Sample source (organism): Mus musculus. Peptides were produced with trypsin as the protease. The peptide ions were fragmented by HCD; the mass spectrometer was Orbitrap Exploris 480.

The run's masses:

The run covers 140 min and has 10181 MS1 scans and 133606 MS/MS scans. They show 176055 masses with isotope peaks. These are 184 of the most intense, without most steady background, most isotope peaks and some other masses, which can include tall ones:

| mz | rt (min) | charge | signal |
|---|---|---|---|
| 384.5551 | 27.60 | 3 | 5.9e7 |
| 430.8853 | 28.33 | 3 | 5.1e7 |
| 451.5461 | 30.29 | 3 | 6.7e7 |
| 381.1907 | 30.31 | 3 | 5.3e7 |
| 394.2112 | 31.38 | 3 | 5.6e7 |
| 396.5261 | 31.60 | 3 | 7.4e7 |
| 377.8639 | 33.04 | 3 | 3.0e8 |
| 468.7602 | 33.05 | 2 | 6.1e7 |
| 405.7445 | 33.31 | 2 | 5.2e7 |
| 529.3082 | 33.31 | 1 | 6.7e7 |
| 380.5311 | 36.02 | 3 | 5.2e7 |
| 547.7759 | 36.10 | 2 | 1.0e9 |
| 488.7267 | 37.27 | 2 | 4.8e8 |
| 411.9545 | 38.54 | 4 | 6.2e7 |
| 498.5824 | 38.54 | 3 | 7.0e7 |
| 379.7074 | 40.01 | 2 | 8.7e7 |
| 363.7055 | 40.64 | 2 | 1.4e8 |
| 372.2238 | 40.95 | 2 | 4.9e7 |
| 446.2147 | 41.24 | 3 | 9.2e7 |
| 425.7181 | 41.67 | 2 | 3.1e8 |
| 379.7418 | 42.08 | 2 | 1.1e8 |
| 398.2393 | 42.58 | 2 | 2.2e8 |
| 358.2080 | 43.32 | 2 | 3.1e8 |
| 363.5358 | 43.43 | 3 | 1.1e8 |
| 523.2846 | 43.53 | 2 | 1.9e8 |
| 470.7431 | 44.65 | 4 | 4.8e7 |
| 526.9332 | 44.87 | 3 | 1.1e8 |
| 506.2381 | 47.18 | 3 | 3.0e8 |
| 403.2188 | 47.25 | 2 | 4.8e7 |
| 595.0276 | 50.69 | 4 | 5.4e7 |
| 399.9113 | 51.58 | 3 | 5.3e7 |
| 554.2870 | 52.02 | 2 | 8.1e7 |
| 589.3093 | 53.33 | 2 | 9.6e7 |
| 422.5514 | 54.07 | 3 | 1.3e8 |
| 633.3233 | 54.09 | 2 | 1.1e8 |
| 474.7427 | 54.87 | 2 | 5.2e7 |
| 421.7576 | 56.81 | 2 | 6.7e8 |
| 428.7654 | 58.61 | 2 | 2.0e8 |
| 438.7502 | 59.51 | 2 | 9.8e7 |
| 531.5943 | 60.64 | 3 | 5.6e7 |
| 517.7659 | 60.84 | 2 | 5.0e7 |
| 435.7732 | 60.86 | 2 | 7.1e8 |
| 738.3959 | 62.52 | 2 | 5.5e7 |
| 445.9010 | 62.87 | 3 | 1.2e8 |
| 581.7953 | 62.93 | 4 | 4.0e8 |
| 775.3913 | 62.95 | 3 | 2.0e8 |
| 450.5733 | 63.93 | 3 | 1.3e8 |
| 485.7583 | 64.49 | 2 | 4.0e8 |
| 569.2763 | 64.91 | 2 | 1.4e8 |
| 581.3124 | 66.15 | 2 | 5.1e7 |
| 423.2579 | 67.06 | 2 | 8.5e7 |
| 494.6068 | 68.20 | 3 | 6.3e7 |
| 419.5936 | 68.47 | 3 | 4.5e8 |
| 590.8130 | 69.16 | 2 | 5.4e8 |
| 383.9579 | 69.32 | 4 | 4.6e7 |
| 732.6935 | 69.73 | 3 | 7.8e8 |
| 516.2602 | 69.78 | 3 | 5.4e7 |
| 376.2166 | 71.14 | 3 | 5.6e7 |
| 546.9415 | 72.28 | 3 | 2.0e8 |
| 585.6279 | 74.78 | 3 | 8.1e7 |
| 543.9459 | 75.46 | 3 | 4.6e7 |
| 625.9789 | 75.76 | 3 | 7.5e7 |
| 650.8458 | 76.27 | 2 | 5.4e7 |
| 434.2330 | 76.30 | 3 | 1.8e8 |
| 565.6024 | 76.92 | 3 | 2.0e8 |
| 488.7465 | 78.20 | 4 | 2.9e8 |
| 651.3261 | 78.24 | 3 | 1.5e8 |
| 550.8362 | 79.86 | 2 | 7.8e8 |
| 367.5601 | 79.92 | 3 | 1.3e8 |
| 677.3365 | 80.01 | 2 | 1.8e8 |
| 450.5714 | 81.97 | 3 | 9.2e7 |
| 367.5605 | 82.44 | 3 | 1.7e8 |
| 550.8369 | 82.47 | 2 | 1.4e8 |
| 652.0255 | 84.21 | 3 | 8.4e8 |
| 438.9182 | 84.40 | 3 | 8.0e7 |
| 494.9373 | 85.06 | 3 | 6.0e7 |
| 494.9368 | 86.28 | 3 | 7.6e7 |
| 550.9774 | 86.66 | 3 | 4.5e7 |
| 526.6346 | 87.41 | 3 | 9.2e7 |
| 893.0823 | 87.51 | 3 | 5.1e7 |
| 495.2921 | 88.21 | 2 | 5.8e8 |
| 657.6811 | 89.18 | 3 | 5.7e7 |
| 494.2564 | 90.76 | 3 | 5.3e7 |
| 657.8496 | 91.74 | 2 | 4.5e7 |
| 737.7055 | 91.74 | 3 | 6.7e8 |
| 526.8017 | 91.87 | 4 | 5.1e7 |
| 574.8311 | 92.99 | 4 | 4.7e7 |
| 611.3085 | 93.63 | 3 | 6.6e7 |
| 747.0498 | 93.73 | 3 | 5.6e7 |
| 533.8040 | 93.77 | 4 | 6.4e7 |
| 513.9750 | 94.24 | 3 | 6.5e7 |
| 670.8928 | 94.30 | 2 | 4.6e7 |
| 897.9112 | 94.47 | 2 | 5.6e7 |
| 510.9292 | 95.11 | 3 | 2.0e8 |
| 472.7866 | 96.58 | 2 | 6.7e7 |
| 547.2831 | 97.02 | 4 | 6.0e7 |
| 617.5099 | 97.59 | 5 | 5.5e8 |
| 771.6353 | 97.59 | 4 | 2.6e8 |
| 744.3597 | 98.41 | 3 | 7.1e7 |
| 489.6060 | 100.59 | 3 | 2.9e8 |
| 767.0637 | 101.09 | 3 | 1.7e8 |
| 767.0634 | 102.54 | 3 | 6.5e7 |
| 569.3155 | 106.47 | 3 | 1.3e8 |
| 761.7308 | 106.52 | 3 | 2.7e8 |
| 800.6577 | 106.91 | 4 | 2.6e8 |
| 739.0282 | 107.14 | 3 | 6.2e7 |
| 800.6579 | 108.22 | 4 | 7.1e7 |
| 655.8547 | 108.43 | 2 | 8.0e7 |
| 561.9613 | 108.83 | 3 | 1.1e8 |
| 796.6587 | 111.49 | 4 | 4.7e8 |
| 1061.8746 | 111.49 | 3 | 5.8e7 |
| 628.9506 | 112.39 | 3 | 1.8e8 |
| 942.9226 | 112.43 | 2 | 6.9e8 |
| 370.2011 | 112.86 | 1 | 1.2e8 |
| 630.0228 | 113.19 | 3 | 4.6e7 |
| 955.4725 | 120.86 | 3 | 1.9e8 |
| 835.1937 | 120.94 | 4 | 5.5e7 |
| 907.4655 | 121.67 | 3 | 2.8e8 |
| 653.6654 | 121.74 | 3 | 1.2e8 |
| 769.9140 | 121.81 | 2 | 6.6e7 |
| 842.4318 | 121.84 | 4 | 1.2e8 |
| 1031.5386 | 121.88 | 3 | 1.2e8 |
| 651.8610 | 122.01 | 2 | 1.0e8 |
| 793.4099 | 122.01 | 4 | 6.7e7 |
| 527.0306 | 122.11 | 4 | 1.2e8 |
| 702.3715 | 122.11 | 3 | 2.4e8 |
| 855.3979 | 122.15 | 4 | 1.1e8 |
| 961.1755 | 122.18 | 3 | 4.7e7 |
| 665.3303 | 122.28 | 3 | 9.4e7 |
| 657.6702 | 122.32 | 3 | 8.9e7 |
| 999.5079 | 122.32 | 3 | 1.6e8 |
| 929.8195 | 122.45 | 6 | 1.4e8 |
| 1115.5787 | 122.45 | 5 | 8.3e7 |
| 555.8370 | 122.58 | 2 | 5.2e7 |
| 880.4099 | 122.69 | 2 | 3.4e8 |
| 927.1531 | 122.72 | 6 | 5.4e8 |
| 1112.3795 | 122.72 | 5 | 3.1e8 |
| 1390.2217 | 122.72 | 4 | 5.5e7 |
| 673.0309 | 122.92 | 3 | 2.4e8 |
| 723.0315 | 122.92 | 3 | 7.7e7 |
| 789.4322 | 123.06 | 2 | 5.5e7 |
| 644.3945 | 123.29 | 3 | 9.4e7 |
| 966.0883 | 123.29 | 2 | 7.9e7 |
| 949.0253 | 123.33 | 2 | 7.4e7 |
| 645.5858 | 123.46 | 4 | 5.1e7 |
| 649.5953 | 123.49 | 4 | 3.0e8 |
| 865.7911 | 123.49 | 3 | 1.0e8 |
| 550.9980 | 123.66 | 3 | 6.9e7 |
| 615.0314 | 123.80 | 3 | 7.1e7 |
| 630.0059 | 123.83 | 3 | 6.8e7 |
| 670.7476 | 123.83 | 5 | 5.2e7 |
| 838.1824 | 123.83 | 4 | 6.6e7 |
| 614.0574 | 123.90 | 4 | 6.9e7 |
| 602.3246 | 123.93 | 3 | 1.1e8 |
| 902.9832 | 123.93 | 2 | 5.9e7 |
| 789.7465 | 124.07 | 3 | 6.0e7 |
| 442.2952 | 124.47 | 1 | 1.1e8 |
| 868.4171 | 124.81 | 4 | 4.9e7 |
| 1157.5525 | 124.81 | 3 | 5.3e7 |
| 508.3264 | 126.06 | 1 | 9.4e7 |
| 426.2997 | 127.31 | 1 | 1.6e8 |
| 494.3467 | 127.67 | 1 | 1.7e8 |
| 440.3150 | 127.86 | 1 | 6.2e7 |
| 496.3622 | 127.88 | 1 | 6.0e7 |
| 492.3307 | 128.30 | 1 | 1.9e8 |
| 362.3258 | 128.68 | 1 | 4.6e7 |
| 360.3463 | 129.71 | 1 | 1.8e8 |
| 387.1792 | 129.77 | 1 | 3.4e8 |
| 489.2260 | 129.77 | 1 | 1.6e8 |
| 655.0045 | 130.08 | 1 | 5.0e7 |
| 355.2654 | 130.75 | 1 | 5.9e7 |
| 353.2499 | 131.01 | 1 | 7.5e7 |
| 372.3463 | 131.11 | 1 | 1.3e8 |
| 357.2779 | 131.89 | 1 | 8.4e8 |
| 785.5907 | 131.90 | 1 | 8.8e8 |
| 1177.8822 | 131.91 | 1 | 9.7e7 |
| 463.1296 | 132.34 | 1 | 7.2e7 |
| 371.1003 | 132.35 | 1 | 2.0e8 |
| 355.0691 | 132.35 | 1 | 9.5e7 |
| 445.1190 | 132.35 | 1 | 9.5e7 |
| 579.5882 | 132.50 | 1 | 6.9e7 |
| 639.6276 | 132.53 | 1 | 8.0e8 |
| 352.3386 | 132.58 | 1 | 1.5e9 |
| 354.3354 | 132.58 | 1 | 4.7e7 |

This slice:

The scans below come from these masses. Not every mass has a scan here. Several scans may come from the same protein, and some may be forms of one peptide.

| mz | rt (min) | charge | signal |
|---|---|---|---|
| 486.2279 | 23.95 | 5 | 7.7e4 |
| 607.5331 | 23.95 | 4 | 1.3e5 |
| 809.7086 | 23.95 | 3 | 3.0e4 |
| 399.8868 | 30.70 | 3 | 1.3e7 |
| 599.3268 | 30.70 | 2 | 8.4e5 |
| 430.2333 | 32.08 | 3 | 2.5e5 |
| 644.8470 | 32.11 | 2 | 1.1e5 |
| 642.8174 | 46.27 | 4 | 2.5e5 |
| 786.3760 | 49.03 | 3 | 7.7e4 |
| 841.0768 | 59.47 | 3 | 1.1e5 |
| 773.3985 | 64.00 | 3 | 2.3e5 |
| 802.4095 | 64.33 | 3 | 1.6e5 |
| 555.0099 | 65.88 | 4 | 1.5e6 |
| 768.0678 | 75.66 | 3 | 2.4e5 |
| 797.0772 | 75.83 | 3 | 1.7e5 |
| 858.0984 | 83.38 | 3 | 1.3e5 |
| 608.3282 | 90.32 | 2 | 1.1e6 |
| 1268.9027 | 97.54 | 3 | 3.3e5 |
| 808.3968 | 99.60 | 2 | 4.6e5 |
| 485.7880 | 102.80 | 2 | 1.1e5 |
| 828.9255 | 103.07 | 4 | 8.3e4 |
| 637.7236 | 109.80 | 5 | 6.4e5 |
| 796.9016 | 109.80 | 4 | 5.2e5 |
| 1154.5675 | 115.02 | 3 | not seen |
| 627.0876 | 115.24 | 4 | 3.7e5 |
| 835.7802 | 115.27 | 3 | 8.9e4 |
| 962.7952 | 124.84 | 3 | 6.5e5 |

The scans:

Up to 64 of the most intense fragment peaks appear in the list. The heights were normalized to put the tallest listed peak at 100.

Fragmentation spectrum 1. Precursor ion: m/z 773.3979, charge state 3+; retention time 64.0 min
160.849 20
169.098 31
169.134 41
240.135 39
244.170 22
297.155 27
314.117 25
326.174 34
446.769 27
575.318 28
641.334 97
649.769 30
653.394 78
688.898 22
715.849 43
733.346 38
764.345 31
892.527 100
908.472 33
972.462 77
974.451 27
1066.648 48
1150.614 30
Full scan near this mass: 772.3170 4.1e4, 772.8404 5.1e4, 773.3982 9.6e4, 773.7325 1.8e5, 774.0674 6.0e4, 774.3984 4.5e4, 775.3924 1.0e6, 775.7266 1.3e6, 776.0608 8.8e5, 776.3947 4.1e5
Matched peaks:
244.17  y2 +PK
653.39  y6
892.53  y9 +PAA
446.77  y9^2+
1150.61  y11 +EE
641.33  b5
972.46  b8 +PSM[+15.9949]
169.10  internal-PA
240.14  internal-PAA
297.16  internal-PAQ
326.17  internal-PVE
Peptide: REVQQPSM[+15.9949]PVEEPAAPAQLPK
Match probability: 90%
Protein: Hematopoietic lineage cell-specific protein (Hcls1, P49710)

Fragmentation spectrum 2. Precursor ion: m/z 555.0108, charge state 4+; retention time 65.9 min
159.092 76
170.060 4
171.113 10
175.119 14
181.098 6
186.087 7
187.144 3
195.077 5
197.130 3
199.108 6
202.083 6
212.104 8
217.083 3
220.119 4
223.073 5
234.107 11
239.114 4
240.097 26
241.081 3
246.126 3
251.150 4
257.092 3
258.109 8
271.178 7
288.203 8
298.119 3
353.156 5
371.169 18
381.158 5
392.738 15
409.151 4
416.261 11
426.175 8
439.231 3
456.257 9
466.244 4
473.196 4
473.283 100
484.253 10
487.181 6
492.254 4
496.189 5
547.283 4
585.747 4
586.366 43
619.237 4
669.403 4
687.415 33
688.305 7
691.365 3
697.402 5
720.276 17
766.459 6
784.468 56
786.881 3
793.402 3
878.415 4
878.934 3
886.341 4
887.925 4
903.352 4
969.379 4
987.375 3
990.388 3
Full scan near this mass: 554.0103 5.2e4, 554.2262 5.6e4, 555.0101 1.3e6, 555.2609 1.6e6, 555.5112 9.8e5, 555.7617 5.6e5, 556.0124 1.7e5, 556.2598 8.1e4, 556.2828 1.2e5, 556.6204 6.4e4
Matched peaks: none
Peptide: unidentified

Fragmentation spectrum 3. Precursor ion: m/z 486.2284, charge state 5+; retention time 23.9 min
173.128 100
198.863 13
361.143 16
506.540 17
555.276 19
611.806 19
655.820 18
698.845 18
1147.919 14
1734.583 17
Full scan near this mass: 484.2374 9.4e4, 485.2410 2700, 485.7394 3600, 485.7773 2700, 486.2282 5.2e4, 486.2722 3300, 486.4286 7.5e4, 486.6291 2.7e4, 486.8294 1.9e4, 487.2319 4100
Matched peaks:
555.28  y9^2+
611.81  y10^2+ +L
698.85  y12^2+ +SS
173.13  a2
Peptide: SLGSSHSNSSSSSLTEKDQHHSK
Match probability: 60%
Runners-up: none of these 40%
Protein: Protein FAM76B (Fam76b, Q80XP8), if the peptide is right

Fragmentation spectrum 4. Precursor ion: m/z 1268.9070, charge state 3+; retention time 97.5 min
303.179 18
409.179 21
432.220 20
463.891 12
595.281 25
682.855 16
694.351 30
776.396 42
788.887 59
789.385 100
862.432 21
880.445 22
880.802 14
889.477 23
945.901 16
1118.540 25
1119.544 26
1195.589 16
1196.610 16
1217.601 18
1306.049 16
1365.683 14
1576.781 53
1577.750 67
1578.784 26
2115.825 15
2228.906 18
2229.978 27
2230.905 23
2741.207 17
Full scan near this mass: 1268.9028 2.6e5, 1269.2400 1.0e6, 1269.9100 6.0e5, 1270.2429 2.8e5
Matched peaks:
303.18  y2 +QR
432.22  y3 +E
776.40  y6 +SEK
889.48  y7 +I
1118.54  y9 +ND
1217.60  y10 +V
682.86  y11^2+ +F
1576.78  y13 +PD
788.89  y13^2+
595.28  b6
694.35  b7 +V
880.45  b9 +SV
1195.59  b12 +SVE
862.43  b9-H2O
789.39  y13^2+ iso1
1119.54  y9 iso1
Peptide: SVVGHDVSVSVETQGDDWDTDPDFVNDISEKEQR
Match probability: 90%
Protein: Hematopoietic lineage cell-specific protein (Hcls1, P49710)

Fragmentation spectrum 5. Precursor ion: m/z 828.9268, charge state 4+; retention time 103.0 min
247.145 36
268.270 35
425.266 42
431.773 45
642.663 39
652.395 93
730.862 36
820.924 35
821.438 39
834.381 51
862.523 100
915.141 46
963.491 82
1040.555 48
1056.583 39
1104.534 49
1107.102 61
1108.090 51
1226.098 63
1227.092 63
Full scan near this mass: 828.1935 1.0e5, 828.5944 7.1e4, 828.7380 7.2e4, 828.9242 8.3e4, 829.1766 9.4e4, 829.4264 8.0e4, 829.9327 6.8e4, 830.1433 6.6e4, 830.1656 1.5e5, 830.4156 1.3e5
Matched peaks:
425.27  y3 +HLR
652.40  y6 +GAV
431.77  y8^2+ +PL
1226.10  b21^2+
963.49  b26^3+
Peptide: KFILREDPAYLHYYDPAGGEDPLGAVHLR
Match probability: 60%
Runners-up: none of these 40%
Protein: Pleckstrin (Plek, Q9JHK5), if the peptide is right

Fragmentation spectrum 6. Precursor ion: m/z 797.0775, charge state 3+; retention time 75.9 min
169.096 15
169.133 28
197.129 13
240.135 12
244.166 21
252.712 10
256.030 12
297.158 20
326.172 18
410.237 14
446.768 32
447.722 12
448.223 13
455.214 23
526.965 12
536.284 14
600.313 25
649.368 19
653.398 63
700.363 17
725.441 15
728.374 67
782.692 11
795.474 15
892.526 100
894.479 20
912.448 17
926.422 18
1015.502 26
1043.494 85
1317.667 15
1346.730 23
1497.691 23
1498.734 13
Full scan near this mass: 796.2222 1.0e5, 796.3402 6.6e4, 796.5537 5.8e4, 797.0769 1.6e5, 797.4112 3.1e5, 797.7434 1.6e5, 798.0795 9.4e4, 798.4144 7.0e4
Against scan 1, the neutral mass is about 71.04 Da heavier. The peaks in common include scan 1's y2, y6, y9 and y9^2+. Shifted by that mass: scan 1's b8 to 1043.49 (b9 here).
Matched peaks:
244.17  y2 +PK
653.40  y6
795.47  y8 +AA
892.53  y9 +P
446.77  y9^2+
1346.73  y13
600.31  b5
728.37  b6 +Q
912.45  b8 +PS
1043.49  b9 +M
1497.69  b13
447.72  b8-H2O^2+
448.22  b8-NH3^2+
1015.50  a9
169.10  internal-PA
169.13  internal-PV-CO
197.13  internal-PV
240.14  internal-PAA
297.16  internal-PAQ
326.17  internal-PVE
410.24  internal-PAQL
455.21  internal-PVEE
536.28  internal-PAAPAQ
Peptide: SREVQQPSMPVEEPAAPAQLPK
Match probability: 90%
Protein: Hematopoietic lineage cell-specific protein (Hcls1, P49710)

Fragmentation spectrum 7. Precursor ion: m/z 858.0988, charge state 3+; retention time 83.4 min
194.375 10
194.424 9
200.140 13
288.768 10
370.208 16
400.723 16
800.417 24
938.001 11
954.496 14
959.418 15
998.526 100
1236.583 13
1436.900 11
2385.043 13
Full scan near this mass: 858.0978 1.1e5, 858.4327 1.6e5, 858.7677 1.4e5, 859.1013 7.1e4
Matched peaks:
800.42  y8
400.72  y8^2+
998.53  y10 +PT
370.21  b4
1236.58  b12
200.14  a2
Peptide: NLAAFPASHDPDPAAVPTPTATPSAR
Match probability: 60%
Runners-up: none of these 40%
Protein: Misshapen-like kinase 1 (Mink1, Q9JM52), if the peptide is right

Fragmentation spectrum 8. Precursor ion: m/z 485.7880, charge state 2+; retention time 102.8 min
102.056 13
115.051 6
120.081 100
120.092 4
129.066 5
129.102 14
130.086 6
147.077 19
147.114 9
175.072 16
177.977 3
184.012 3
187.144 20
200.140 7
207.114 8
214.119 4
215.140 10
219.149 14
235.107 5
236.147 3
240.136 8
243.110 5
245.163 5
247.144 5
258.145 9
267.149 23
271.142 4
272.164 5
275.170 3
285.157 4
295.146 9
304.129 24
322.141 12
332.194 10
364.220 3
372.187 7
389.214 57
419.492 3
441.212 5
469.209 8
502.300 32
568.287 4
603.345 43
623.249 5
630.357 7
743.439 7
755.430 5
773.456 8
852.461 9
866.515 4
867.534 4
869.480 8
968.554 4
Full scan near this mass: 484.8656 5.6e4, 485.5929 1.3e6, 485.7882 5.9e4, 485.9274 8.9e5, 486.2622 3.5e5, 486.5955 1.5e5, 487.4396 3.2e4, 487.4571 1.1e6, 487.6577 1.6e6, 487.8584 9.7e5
Matched peaks:
147.11  y1 +K
275.17  y2 +Q
389.21  y3 +N
502.30  y4 +L
129.10  y1-H2O
130.09  y1-NH3
258.15  y2-NH3
372.19  y3-NH3
Peptide: QILNLNQK
Match probability: 95%
Protein: Nesprin-2 (Syne2, Q6ZWQ0)
Probably mixed in: SSFFVNGLTLGGQK [z=3] - b2 175.07, b3 322.14, y3 332.19, b4 469.21, y6 603.35, y8 773.46

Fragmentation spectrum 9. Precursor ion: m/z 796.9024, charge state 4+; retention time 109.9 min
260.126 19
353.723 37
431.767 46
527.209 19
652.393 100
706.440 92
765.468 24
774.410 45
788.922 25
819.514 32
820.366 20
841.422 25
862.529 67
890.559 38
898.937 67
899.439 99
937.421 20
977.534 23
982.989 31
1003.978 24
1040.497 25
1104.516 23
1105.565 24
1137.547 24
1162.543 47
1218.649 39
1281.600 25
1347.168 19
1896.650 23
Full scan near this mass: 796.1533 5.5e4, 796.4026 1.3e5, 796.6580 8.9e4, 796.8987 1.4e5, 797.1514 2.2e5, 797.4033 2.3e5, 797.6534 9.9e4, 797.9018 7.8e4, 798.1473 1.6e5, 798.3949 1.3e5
Matched peaks:
652.39  y6
765.47  y7 +L
862.53  y8 +P
431.77  y8^2+
977.53  y9 +D
1040.50  y19^2+
774.41  b6
1105.57  b9 +PAY
1218.65  b10 +L
841.42  b13^2+ +HYY
898.94  b14^2+ +D
982.99  b16^2+ +PA
1104.52  b19^2+ +GGE
527.21  internal-PAGGED
899.44  b14^2+ iso1
Peptide: FILREDPAYLHYYDPAGGEDPLGAVHLR
Match probability: 90%
Protein: Pleckstrin (Plek, Q9JHK5)

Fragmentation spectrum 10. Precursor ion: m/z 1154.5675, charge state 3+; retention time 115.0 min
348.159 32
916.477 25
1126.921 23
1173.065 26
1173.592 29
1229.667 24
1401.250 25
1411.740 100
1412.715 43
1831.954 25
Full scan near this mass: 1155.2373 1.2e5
Matched peaks:
916.48  y8
1411.74  y13
1831.95  y17
348.16  b3 +SM[+15.9949]L
Peptide: SM[+15.9949]LWQGDGLLPDTAEPHSVPSPTLPSTEDVIR
Match probability: 60%
Runners-up: none of these 40%
Protein: ARF GTPase-activating protein GIT2 (Git2, Q9JLQ2), if the peptide is right

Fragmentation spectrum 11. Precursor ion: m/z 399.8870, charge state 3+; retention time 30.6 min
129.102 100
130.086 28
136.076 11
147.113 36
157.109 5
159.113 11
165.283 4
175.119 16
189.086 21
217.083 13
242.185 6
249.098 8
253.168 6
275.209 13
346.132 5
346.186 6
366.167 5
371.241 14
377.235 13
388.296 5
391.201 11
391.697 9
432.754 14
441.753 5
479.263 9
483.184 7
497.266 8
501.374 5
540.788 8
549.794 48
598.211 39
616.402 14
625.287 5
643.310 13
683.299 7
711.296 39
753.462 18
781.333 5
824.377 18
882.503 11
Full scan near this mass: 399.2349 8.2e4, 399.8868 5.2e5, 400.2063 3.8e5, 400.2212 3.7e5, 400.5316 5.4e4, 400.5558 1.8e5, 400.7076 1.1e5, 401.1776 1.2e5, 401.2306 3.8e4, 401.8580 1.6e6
Matched peaks:
147.11  y1 +K
275.21  y2 +K
388.30  y3 +L
501.37  y4 +I
616.40  y5 +D
753.46  y6 +H
377.24  y6^2+
882.50  y7 +E
441.75  y7^2+
549.79  y9^2+ +SE
129.10  y1-H2O
130.09  y1-NH3
432.75  y7-H2O^2+
497.27  y8-H2O^2+
540.79  y9-H2O^2+
159.11  a2
479.26  internal-HDIL
483.18  internal-SEEH
Peptide: VSEEHDILKK
Match probability: 99%
Protein: Hematopoietic lineage cell-specific protein (Hcls1, P49710)

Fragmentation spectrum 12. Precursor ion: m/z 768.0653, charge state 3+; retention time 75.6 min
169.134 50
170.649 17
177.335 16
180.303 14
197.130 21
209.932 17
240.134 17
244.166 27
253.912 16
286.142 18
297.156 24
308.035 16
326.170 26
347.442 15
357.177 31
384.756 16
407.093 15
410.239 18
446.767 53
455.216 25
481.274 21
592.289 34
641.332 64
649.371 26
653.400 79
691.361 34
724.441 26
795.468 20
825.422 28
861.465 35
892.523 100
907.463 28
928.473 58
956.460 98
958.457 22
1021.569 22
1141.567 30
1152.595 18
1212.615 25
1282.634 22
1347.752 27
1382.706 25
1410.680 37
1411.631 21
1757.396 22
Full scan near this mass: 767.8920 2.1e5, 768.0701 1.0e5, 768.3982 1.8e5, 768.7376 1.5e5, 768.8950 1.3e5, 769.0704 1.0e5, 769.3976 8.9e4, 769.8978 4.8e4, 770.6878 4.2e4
Against scan 1, this peptide measures about 16.00 Da lighter. Recurring here: scan 1's b5, y2, y6, y9 and y9^2+. Moved by the same mass: that scan's b8 to 956.46.
Matched peaks:
244.17  y2 +PK
653.40  y6
724.44  y7 +A
795.47  y8 +A
892.52  y9 +P
446.77  y9^2+
1021.57  y10 +E
641.33  b5
825.42  b7 +PS
956.46  b8 +M
1152.60  b10 +PV
1410.68  b12 +EE
928.47  a8
169.13  internal-PV-CO
197.13  internal-PV
240.13  internal-PAA
297.16  internal-PAQ
326.17  internal-PVE
357.18  internal-EVQ
410.24  internal-PAQL
455.22  internal-PVEE
Peptide: REVQQPSMPVEEPAAPAQLPK
Match probability: 99%
Protein: Hematopoietic lineage cell-specific protein (Hcls1, P49710)

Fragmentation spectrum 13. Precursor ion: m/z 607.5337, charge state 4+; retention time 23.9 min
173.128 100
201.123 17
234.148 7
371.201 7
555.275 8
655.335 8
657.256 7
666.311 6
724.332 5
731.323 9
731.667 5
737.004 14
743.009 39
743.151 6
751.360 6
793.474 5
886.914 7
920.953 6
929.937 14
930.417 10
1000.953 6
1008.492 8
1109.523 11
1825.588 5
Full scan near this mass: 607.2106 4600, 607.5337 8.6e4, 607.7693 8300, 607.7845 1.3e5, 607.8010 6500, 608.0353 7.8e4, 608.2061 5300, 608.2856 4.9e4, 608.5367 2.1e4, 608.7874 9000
Matched peaks:
234.15  y2 +SK
371.20  y3 +H
751.36  y6 +DQH
1008.49  y8 +EK
1109.52  y9 +T
555.28  y9^2+
655.34  y11^2+ +SL
929.94  y17^2+
743.01  y21^3+
201.12  b2 +SL
173.13  a2
Peptide: SLGSSHSNSSSSSLTEKDQHHSK
Match probability: 90%
Protein: Protein FAM76B (Fam76b, Q80XP8)

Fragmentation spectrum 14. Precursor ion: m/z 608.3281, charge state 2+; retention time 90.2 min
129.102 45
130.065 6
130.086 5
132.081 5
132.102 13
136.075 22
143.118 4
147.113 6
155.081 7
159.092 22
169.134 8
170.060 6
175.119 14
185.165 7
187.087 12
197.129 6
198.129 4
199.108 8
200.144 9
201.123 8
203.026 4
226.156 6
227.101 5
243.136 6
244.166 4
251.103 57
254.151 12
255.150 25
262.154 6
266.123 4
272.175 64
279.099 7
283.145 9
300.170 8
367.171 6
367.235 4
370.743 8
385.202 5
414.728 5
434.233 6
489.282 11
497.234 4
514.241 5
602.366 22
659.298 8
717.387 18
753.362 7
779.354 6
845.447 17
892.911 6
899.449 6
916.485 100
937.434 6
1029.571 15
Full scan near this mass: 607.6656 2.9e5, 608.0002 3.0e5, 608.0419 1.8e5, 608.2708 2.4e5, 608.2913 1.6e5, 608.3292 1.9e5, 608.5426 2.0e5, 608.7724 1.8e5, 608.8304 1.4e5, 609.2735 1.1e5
Matched peaks:
175.12  y1 +R
489.28  y4 +SNL
602.37  y5 +L
717.39  y6 +D
845.45  y7 +Q
916.49  y8 +A
1029.57  y9 +I
300.17  b2 +WI
899.45  y8-NH3
272.18  a2
201.12  internal-LS
159.09  immonium W
Peptide: WIAQDLSNLR
Match probability: 99%
Protein: Prostamide/prostaglandin F synthase (Prxl2b, Q9DB60)

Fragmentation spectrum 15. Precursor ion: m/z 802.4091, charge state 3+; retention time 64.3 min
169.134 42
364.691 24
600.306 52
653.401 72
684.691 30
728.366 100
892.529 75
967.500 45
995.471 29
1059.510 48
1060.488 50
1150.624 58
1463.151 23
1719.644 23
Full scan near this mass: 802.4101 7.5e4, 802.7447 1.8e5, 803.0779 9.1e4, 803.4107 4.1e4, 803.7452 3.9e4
Compared with scan 6, the neutral mass is about 15.99 Da heavier. The peaks in common include scan 6's b5, b6, y6 and y9. Shifted by that mass: scan 6's b9 to 1059.51.
Matched peaks:
653.40  y6
892.53  y9 +PAA
1150.62  y11 +EE
967.50  y18^2+
600.31  b5
728.37  b6 +Q
364.69  b6^2+
1059.51  b9 +PSM[+15.9949]
Peptide: SREVQQPSM[+15.9949]PVEEPAAPAQLPK
Match probability: 90%
Protein: Hematopoietic lineage cell-specific protein (Hcls1, P49710)

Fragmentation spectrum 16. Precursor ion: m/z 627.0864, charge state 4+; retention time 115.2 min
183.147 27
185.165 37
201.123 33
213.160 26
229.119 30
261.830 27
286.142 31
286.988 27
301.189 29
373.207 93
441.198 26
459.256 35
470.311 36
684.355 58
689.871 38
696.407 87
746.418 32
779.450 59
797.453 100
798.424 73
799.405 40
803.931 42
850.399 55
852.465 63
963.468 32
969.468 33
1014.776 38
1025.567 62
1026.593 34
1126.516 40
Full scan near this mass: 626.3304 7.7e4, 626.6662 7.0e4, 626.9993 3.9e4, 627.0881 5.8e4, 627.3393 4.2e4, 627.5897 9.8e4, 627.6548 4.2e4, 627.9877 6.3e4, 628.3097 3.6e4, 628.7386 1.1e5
Matched peaks:
373.21  y3 +PEK
850.40  y7
963.47  y8 +L
684.36  y12^2+
201.12  b2 +SI
470.31  b4 +RL
696.41  b6 +PE
797.45  b7 +T
1025.57  b9 +ID
779.45  b7-H2O
229.12  internal-ID
286.14  internal-DLG
Peptide: SIRLPETIDLGALYLSM[+15.9949]KDPEK
Match probability: 90%
Protein: Pleckstrin (Plek, Q9JHK5)

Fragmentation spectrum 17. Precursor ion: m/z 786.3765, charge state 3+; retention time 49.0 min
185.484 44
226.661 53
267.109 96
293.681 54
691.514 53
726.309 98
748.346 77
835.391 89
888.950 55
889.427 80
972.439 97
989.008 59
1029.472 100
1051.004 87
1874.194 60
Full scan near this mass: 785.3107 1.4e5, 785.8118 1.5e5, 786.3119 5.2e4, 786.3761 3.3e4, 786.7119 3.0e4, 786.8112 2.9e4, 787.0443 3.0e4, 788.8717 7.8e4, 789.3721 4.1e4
Matched peaks:
748.35  y7
835.39  y8 +S
972.44  y9 +H
1029.47  b10
726.31  b7-H2O
267.11  internal-HE
Peptide: SAVGHEYVADVEKHSSQTDAAR
Match probability: 60%
Runners-up: none of these 40%
Protein: Hematopoietic lineage cell-specific protein (Hcls1, P49710), if the peptide is right

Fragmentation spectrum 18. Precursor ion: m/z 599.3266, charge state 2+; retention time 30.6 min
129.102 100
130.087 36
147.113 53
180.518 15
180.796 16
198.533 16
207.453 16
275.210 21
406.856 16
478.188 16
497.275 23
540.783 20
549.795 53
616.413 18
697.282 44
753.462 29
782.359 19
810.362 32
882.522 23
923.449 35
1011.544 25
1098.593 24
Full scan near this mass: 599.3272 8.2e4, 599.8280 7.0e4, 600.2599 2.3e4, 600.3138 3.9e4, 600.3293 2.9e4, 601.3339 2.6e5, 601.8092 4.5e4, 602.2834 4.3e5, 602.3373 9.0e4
The same neutral mass as scan 11, at another charge and at about the same time. The peaks in common include that scan's y1, y2, y5, y6 and y9^2+.
Matched peaks:
147.11  y1 +K
275.21  y2 +K
616.41  y5 +DIL
753.46  y6 +H
1011.54  y8 +EE
1098.59  y9 +S
549.80  y9^2+
697.28  b6
810.36  b7 +I
923.45  b8 +L
129.10  y1-H2O
130.09  y1-NH3
497.28  y8-H2O^2+
540.78  y9-H2O^2+
Peptide: VSEEHDILKK
Match probability: 99%
Protein: Hematopoietic lineage cell-specific protein (Hcls1, P49710)

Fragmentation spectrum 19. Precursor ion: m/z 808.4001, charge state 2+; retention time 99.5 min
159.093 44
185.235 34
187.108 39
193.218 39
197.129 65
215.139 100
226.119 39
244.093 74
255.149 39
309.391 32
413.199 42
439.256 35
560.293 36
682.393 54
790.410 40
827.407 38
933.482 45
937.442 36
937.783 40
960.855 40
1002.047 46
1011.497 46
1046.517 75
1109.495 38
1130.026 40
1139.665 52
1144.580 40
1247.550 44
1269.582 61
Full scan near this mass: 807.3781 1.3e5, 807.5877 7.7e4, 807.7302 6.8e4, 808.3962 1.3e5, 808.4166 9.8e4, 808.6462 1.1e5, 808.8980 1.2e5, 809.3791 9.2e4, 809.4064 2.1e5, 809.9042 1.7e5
Matched peaks:
937.44  b9
1269.58  b13
Peptide: IQDQPPGNSSGTSLSK
Match probability: 60%
Runners-up: none of these 40%
Protein: Nesprin-2 (Syne2, Q6ZWQ0), if the peptide is right

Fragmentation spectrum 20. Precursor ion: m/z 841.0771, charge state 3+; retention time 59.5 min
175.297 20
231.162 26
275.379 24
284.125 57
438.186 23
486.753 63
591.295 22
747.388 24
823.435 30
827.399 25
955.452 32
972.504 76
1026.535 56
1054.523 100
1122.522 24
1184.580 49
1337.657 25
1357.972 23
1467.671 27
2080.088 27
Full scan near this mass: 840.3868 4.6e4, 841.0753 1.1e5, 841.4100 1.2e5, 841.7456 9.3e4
Matched peaks:
591.30  y5
747.39  y7 +GV
972.50  y9 +PQ
486.75  y9^2+
1184.58  y11 +PD
1467.67  y14 +PGE
827.40  b7
955.45  b8 +Q
1054.52  b9 +V
1337.66  b12 +PGE
1026.54  a9
284.13  internal-PGE
Peptide: LEGNRQEQVPGEPDPQGVSEVEK
Match probability: 90%
Protein: Opioid growth factor receptor (Ogfr, Q99PG2)

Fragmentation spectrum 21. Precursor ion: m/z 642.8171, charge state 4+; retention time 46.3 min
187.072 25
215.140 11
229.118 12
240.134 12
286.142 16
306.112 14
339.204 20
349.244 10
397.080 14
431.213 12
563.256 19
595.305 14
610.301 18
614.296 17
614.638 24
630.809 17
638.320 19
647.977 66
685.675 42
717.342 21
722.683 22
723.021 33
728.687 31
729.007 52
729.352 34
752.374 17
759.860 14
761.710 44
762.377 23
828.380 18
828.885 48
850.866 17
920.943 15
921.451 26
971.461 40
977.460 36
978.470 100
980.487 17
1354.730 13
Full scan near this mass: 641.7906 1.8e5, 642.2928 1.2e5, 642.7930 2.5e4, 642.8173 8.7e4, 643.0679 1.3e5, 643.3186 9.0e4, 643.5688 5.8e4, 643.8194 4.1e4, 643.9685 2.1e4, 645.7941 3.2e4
Matched peaks:
431.21  y7^2+
630.81  y10^2+ +RQD
759.86  y12^2+ +EE
828.38  y13^2+ +H
920.94  y15^2+ +GK
614.30  y15^3+
971.46  y16^2+ +T
647.98  y16^3+
685.68  y17^3+ +I
728.69  y18^3+ +E
761.71  y19^3+ +V
187.07  b2 +EG
286.14  b3 +V
978.47  b17-H2O^2+
638.32  parent-H2O^4+
215.14  internal-IT
229.12  internal-VE
921.45  y15^2+ iso1
Peptide: EGVVEITGKHEERQDEHGYISR
Match probability: 90%
Protein: Heat shock protein beta-1 (Hspb1, P14602)

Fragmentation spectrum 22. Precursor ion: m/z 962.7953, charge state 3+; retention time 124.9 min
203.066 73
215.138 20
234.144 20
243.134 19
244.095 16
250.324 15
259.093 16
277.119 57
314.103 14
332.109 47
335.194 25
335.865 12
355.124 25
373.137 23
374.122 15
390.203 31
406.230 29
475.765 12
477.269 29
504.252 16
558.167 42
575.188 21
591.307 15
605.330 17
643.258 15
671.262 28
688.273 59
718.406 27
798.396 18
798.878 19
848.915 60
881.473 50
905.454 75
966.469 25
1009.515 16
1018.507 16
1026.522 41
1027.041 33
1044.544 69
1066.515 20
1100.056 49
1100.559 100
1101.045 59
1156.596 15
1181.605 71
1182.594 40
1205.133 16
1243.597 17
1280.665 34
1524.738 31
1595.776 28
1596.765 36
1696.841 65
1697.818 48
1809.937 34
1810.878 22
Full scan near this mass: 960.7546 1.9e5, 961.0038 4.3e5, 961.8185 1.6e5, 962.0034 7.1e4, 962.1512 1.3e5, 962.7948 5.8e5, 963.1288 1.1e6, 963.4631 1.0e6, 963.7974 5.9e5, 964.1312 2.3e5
Matched peaks:
234.14  y2 +SK
335.19  y3 +T
406.23  y4 +A
477.27  y5 +A
605.33  y6 +Q
718.41  y7 +L
881.47  y8 +Y
1044.54  y9 +Y
1181.61  y10 +H
591.31  y10^2+
1280.67  y11 +V
1524.74  y13 +DE
1595.78  y14 +A
798.40  y14^2+
1696.84  y15 +T
848.92  y15^2+
1809.94  y16 +I
905.45  y16^2+
1026.52  y18^2+ +EI
1100.06  y19^2+ +F
1156.60  y20^2+ +L
203.07  b2 +SD
332.11  b3 +E
575.19  b5 +EN
688.27  b6 +L
314.10  b3-H2O
558.17  b5-NH3
671.26  b6-NH3
215.14  internal-IT
243.13  internal-EI
244.10  internal-EN
259.09  internal-EE
277.12  internal-FE
355.12  internal-EEN-H2O
373.14  internal-EEN
374.12  internal-DEE
390.20  internal-LFE
1100.56  y19^2+ iso1
Peptide: SDEENLFEIITADEVHYYLQAATSK
Match probability: 99%
Protein: Pleckstrin (Plek, Q9JHK5)

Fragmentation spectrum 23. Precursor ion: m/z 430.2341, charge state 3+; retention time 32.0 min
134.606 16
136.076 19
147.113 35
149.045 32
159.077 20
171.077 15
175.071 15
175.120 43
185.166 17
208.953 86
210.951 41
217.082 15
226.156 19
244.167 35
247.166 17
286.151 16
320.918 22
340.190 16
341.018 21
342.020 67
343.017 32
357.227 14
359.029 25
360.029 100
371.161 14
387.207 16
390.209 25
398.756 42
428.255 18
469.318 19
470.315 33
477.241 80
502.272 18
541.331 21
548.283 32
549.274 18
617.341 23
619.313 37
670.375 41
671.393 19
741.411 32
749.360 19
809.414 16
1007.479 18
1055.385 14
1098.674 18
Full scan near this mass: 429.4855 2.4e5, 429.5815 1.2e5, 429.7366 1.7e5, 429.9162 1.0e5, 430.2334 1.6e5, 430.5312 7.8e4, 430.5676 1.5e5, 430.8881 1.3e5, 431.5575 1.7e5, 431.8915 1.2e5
Matched peaks:
175.12  y1 +R
390.21  y4 +SGA
477.24  y5 +S
548.28  y6 +A
619.31  y7 +A
428.26  b4
541.33  b5 +I
670.38  b6 +E
741.41  b7 +A
286.15  y3-NH3
549.27  b12-NH3^2+
Peptide: KTTPIEAASSGAR
Match probability: 99%
Protein: Hematopoietic lineage cell-specific protein (Hcls1, P49710)

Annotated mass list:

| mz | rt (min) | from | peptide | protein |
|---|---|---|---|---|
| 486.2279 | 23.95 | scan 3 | SLGSSHSNSSSSSLTEKDQHHSK (uncertain) | Fam76b, if the peptide is right |
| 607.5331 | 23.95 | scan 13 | SLGSSHSNSSSSSLTEKDQHHSK | Fam76b |
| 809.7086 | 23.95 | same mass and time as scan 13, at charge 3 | SLGSSHSNSSSSSLTEKDQHHSK | Fam76b |
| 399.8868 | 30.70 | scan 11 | VSEEHDILKK | Hcls1 |
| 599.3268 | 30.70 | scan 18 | VSEEHDILKK | Hcls1 |
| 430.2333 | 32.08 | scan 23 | KTTPIEAASSGAR | Hcls1 |
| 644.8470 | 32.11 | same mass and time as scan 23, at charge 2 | KTTPIEAASSGAR | Hcls1 |
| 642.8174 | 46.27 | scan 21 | EGVVEITGKHEERQDEHGYISR | Hspb1 |
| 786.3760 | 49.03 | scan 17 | SAVGHEYVADVEKHSSQTDAAR (uncertain) | Hcls1, if the peptide is right |
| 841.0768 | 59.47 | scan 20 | LEGNRQEQVPGEPDPQGVSEVEK | Ogfr |
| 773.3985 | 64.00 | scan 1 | REVQQPSM[+15.9949]PVEEPAAPAQLPK | Hcls1 |
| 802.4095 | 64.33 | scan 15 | SREVQQPSM[+15.9949]PVEEPAAPAQLPK | Hcls1 |
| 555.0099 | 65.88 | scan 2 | unknown | - |
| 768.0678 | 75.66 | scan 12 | REVQQPSMPVEEPAAPAQLPK | Hcls1 |
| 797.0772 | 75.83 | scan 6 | SREVQQPSMPVEEPAAPAQLPK | Hcls1 |
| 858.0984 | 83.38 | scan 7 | NLAAFPASHDPDPAAVPTPTATPSAR (uncertain) | Mink1, if the peptide is right |
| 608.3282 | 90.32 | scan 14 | WIAQDLSNLR | Prxl2b |
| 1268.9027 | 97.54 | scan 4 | SVVGHDVSVSVETQGDDWDTDPDFVNDISEKEQR | Hcls1 |
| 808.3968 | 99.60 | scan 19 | IQDQPPGNSSGTSLSK (uncertain) | Syne2, if the peptide is right |
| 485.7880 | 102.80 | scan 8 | QILNLNQK | Syne2 |
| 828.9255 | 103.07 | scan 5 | KFILREDPAYLHYYDPAGGEDPLGAVHLR (uncertain) | Plek, if the peptide is right |
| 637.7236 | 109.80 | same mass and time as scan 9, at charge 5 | FILREDPAYLHYYDPAGGEDPLGAVHLR | Plek |
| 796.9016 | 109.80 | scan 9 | FILREDPAYLHYYDPAGGEDPLGAVHLR | Plek |
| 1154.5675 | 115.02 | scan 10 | SM[+15.9949]LWQGDGLLPDTAEPHSVPSPTLPSTEDVIR (uncertain) | Git2, if the peptide is right |
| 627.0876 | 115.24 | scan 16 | SIRLPETIDLGALYLSM[+15.9949]KDPEK | Plek |
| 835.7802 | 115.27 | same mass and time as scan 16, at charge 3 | SIRLPETIDLGALYLSM[+15.9949]KDPEK | Plek |
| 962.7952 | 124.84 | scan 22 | SDEENLFEIITADEVHYYLQAATSK | Plek |

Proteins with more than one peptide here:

- Scans 1, 4, 6, 11, 12, 15, 18 and 23: 5 peptides of Hematopoietic lineage cell-specific protein (Hcls1, P49710). These scans cover residues 4-37, 61-70, 224-236 and 275-296 of its 486 residues. Scan 17 may belong here too.
- Scans 9, 16 and 22: 3 peptides of Pleckstrin (Plek, Q9JHK5). These scans cover residues 117-138, 266-293 and 309-333 of its 350 residues. Scan 5 may belong here too.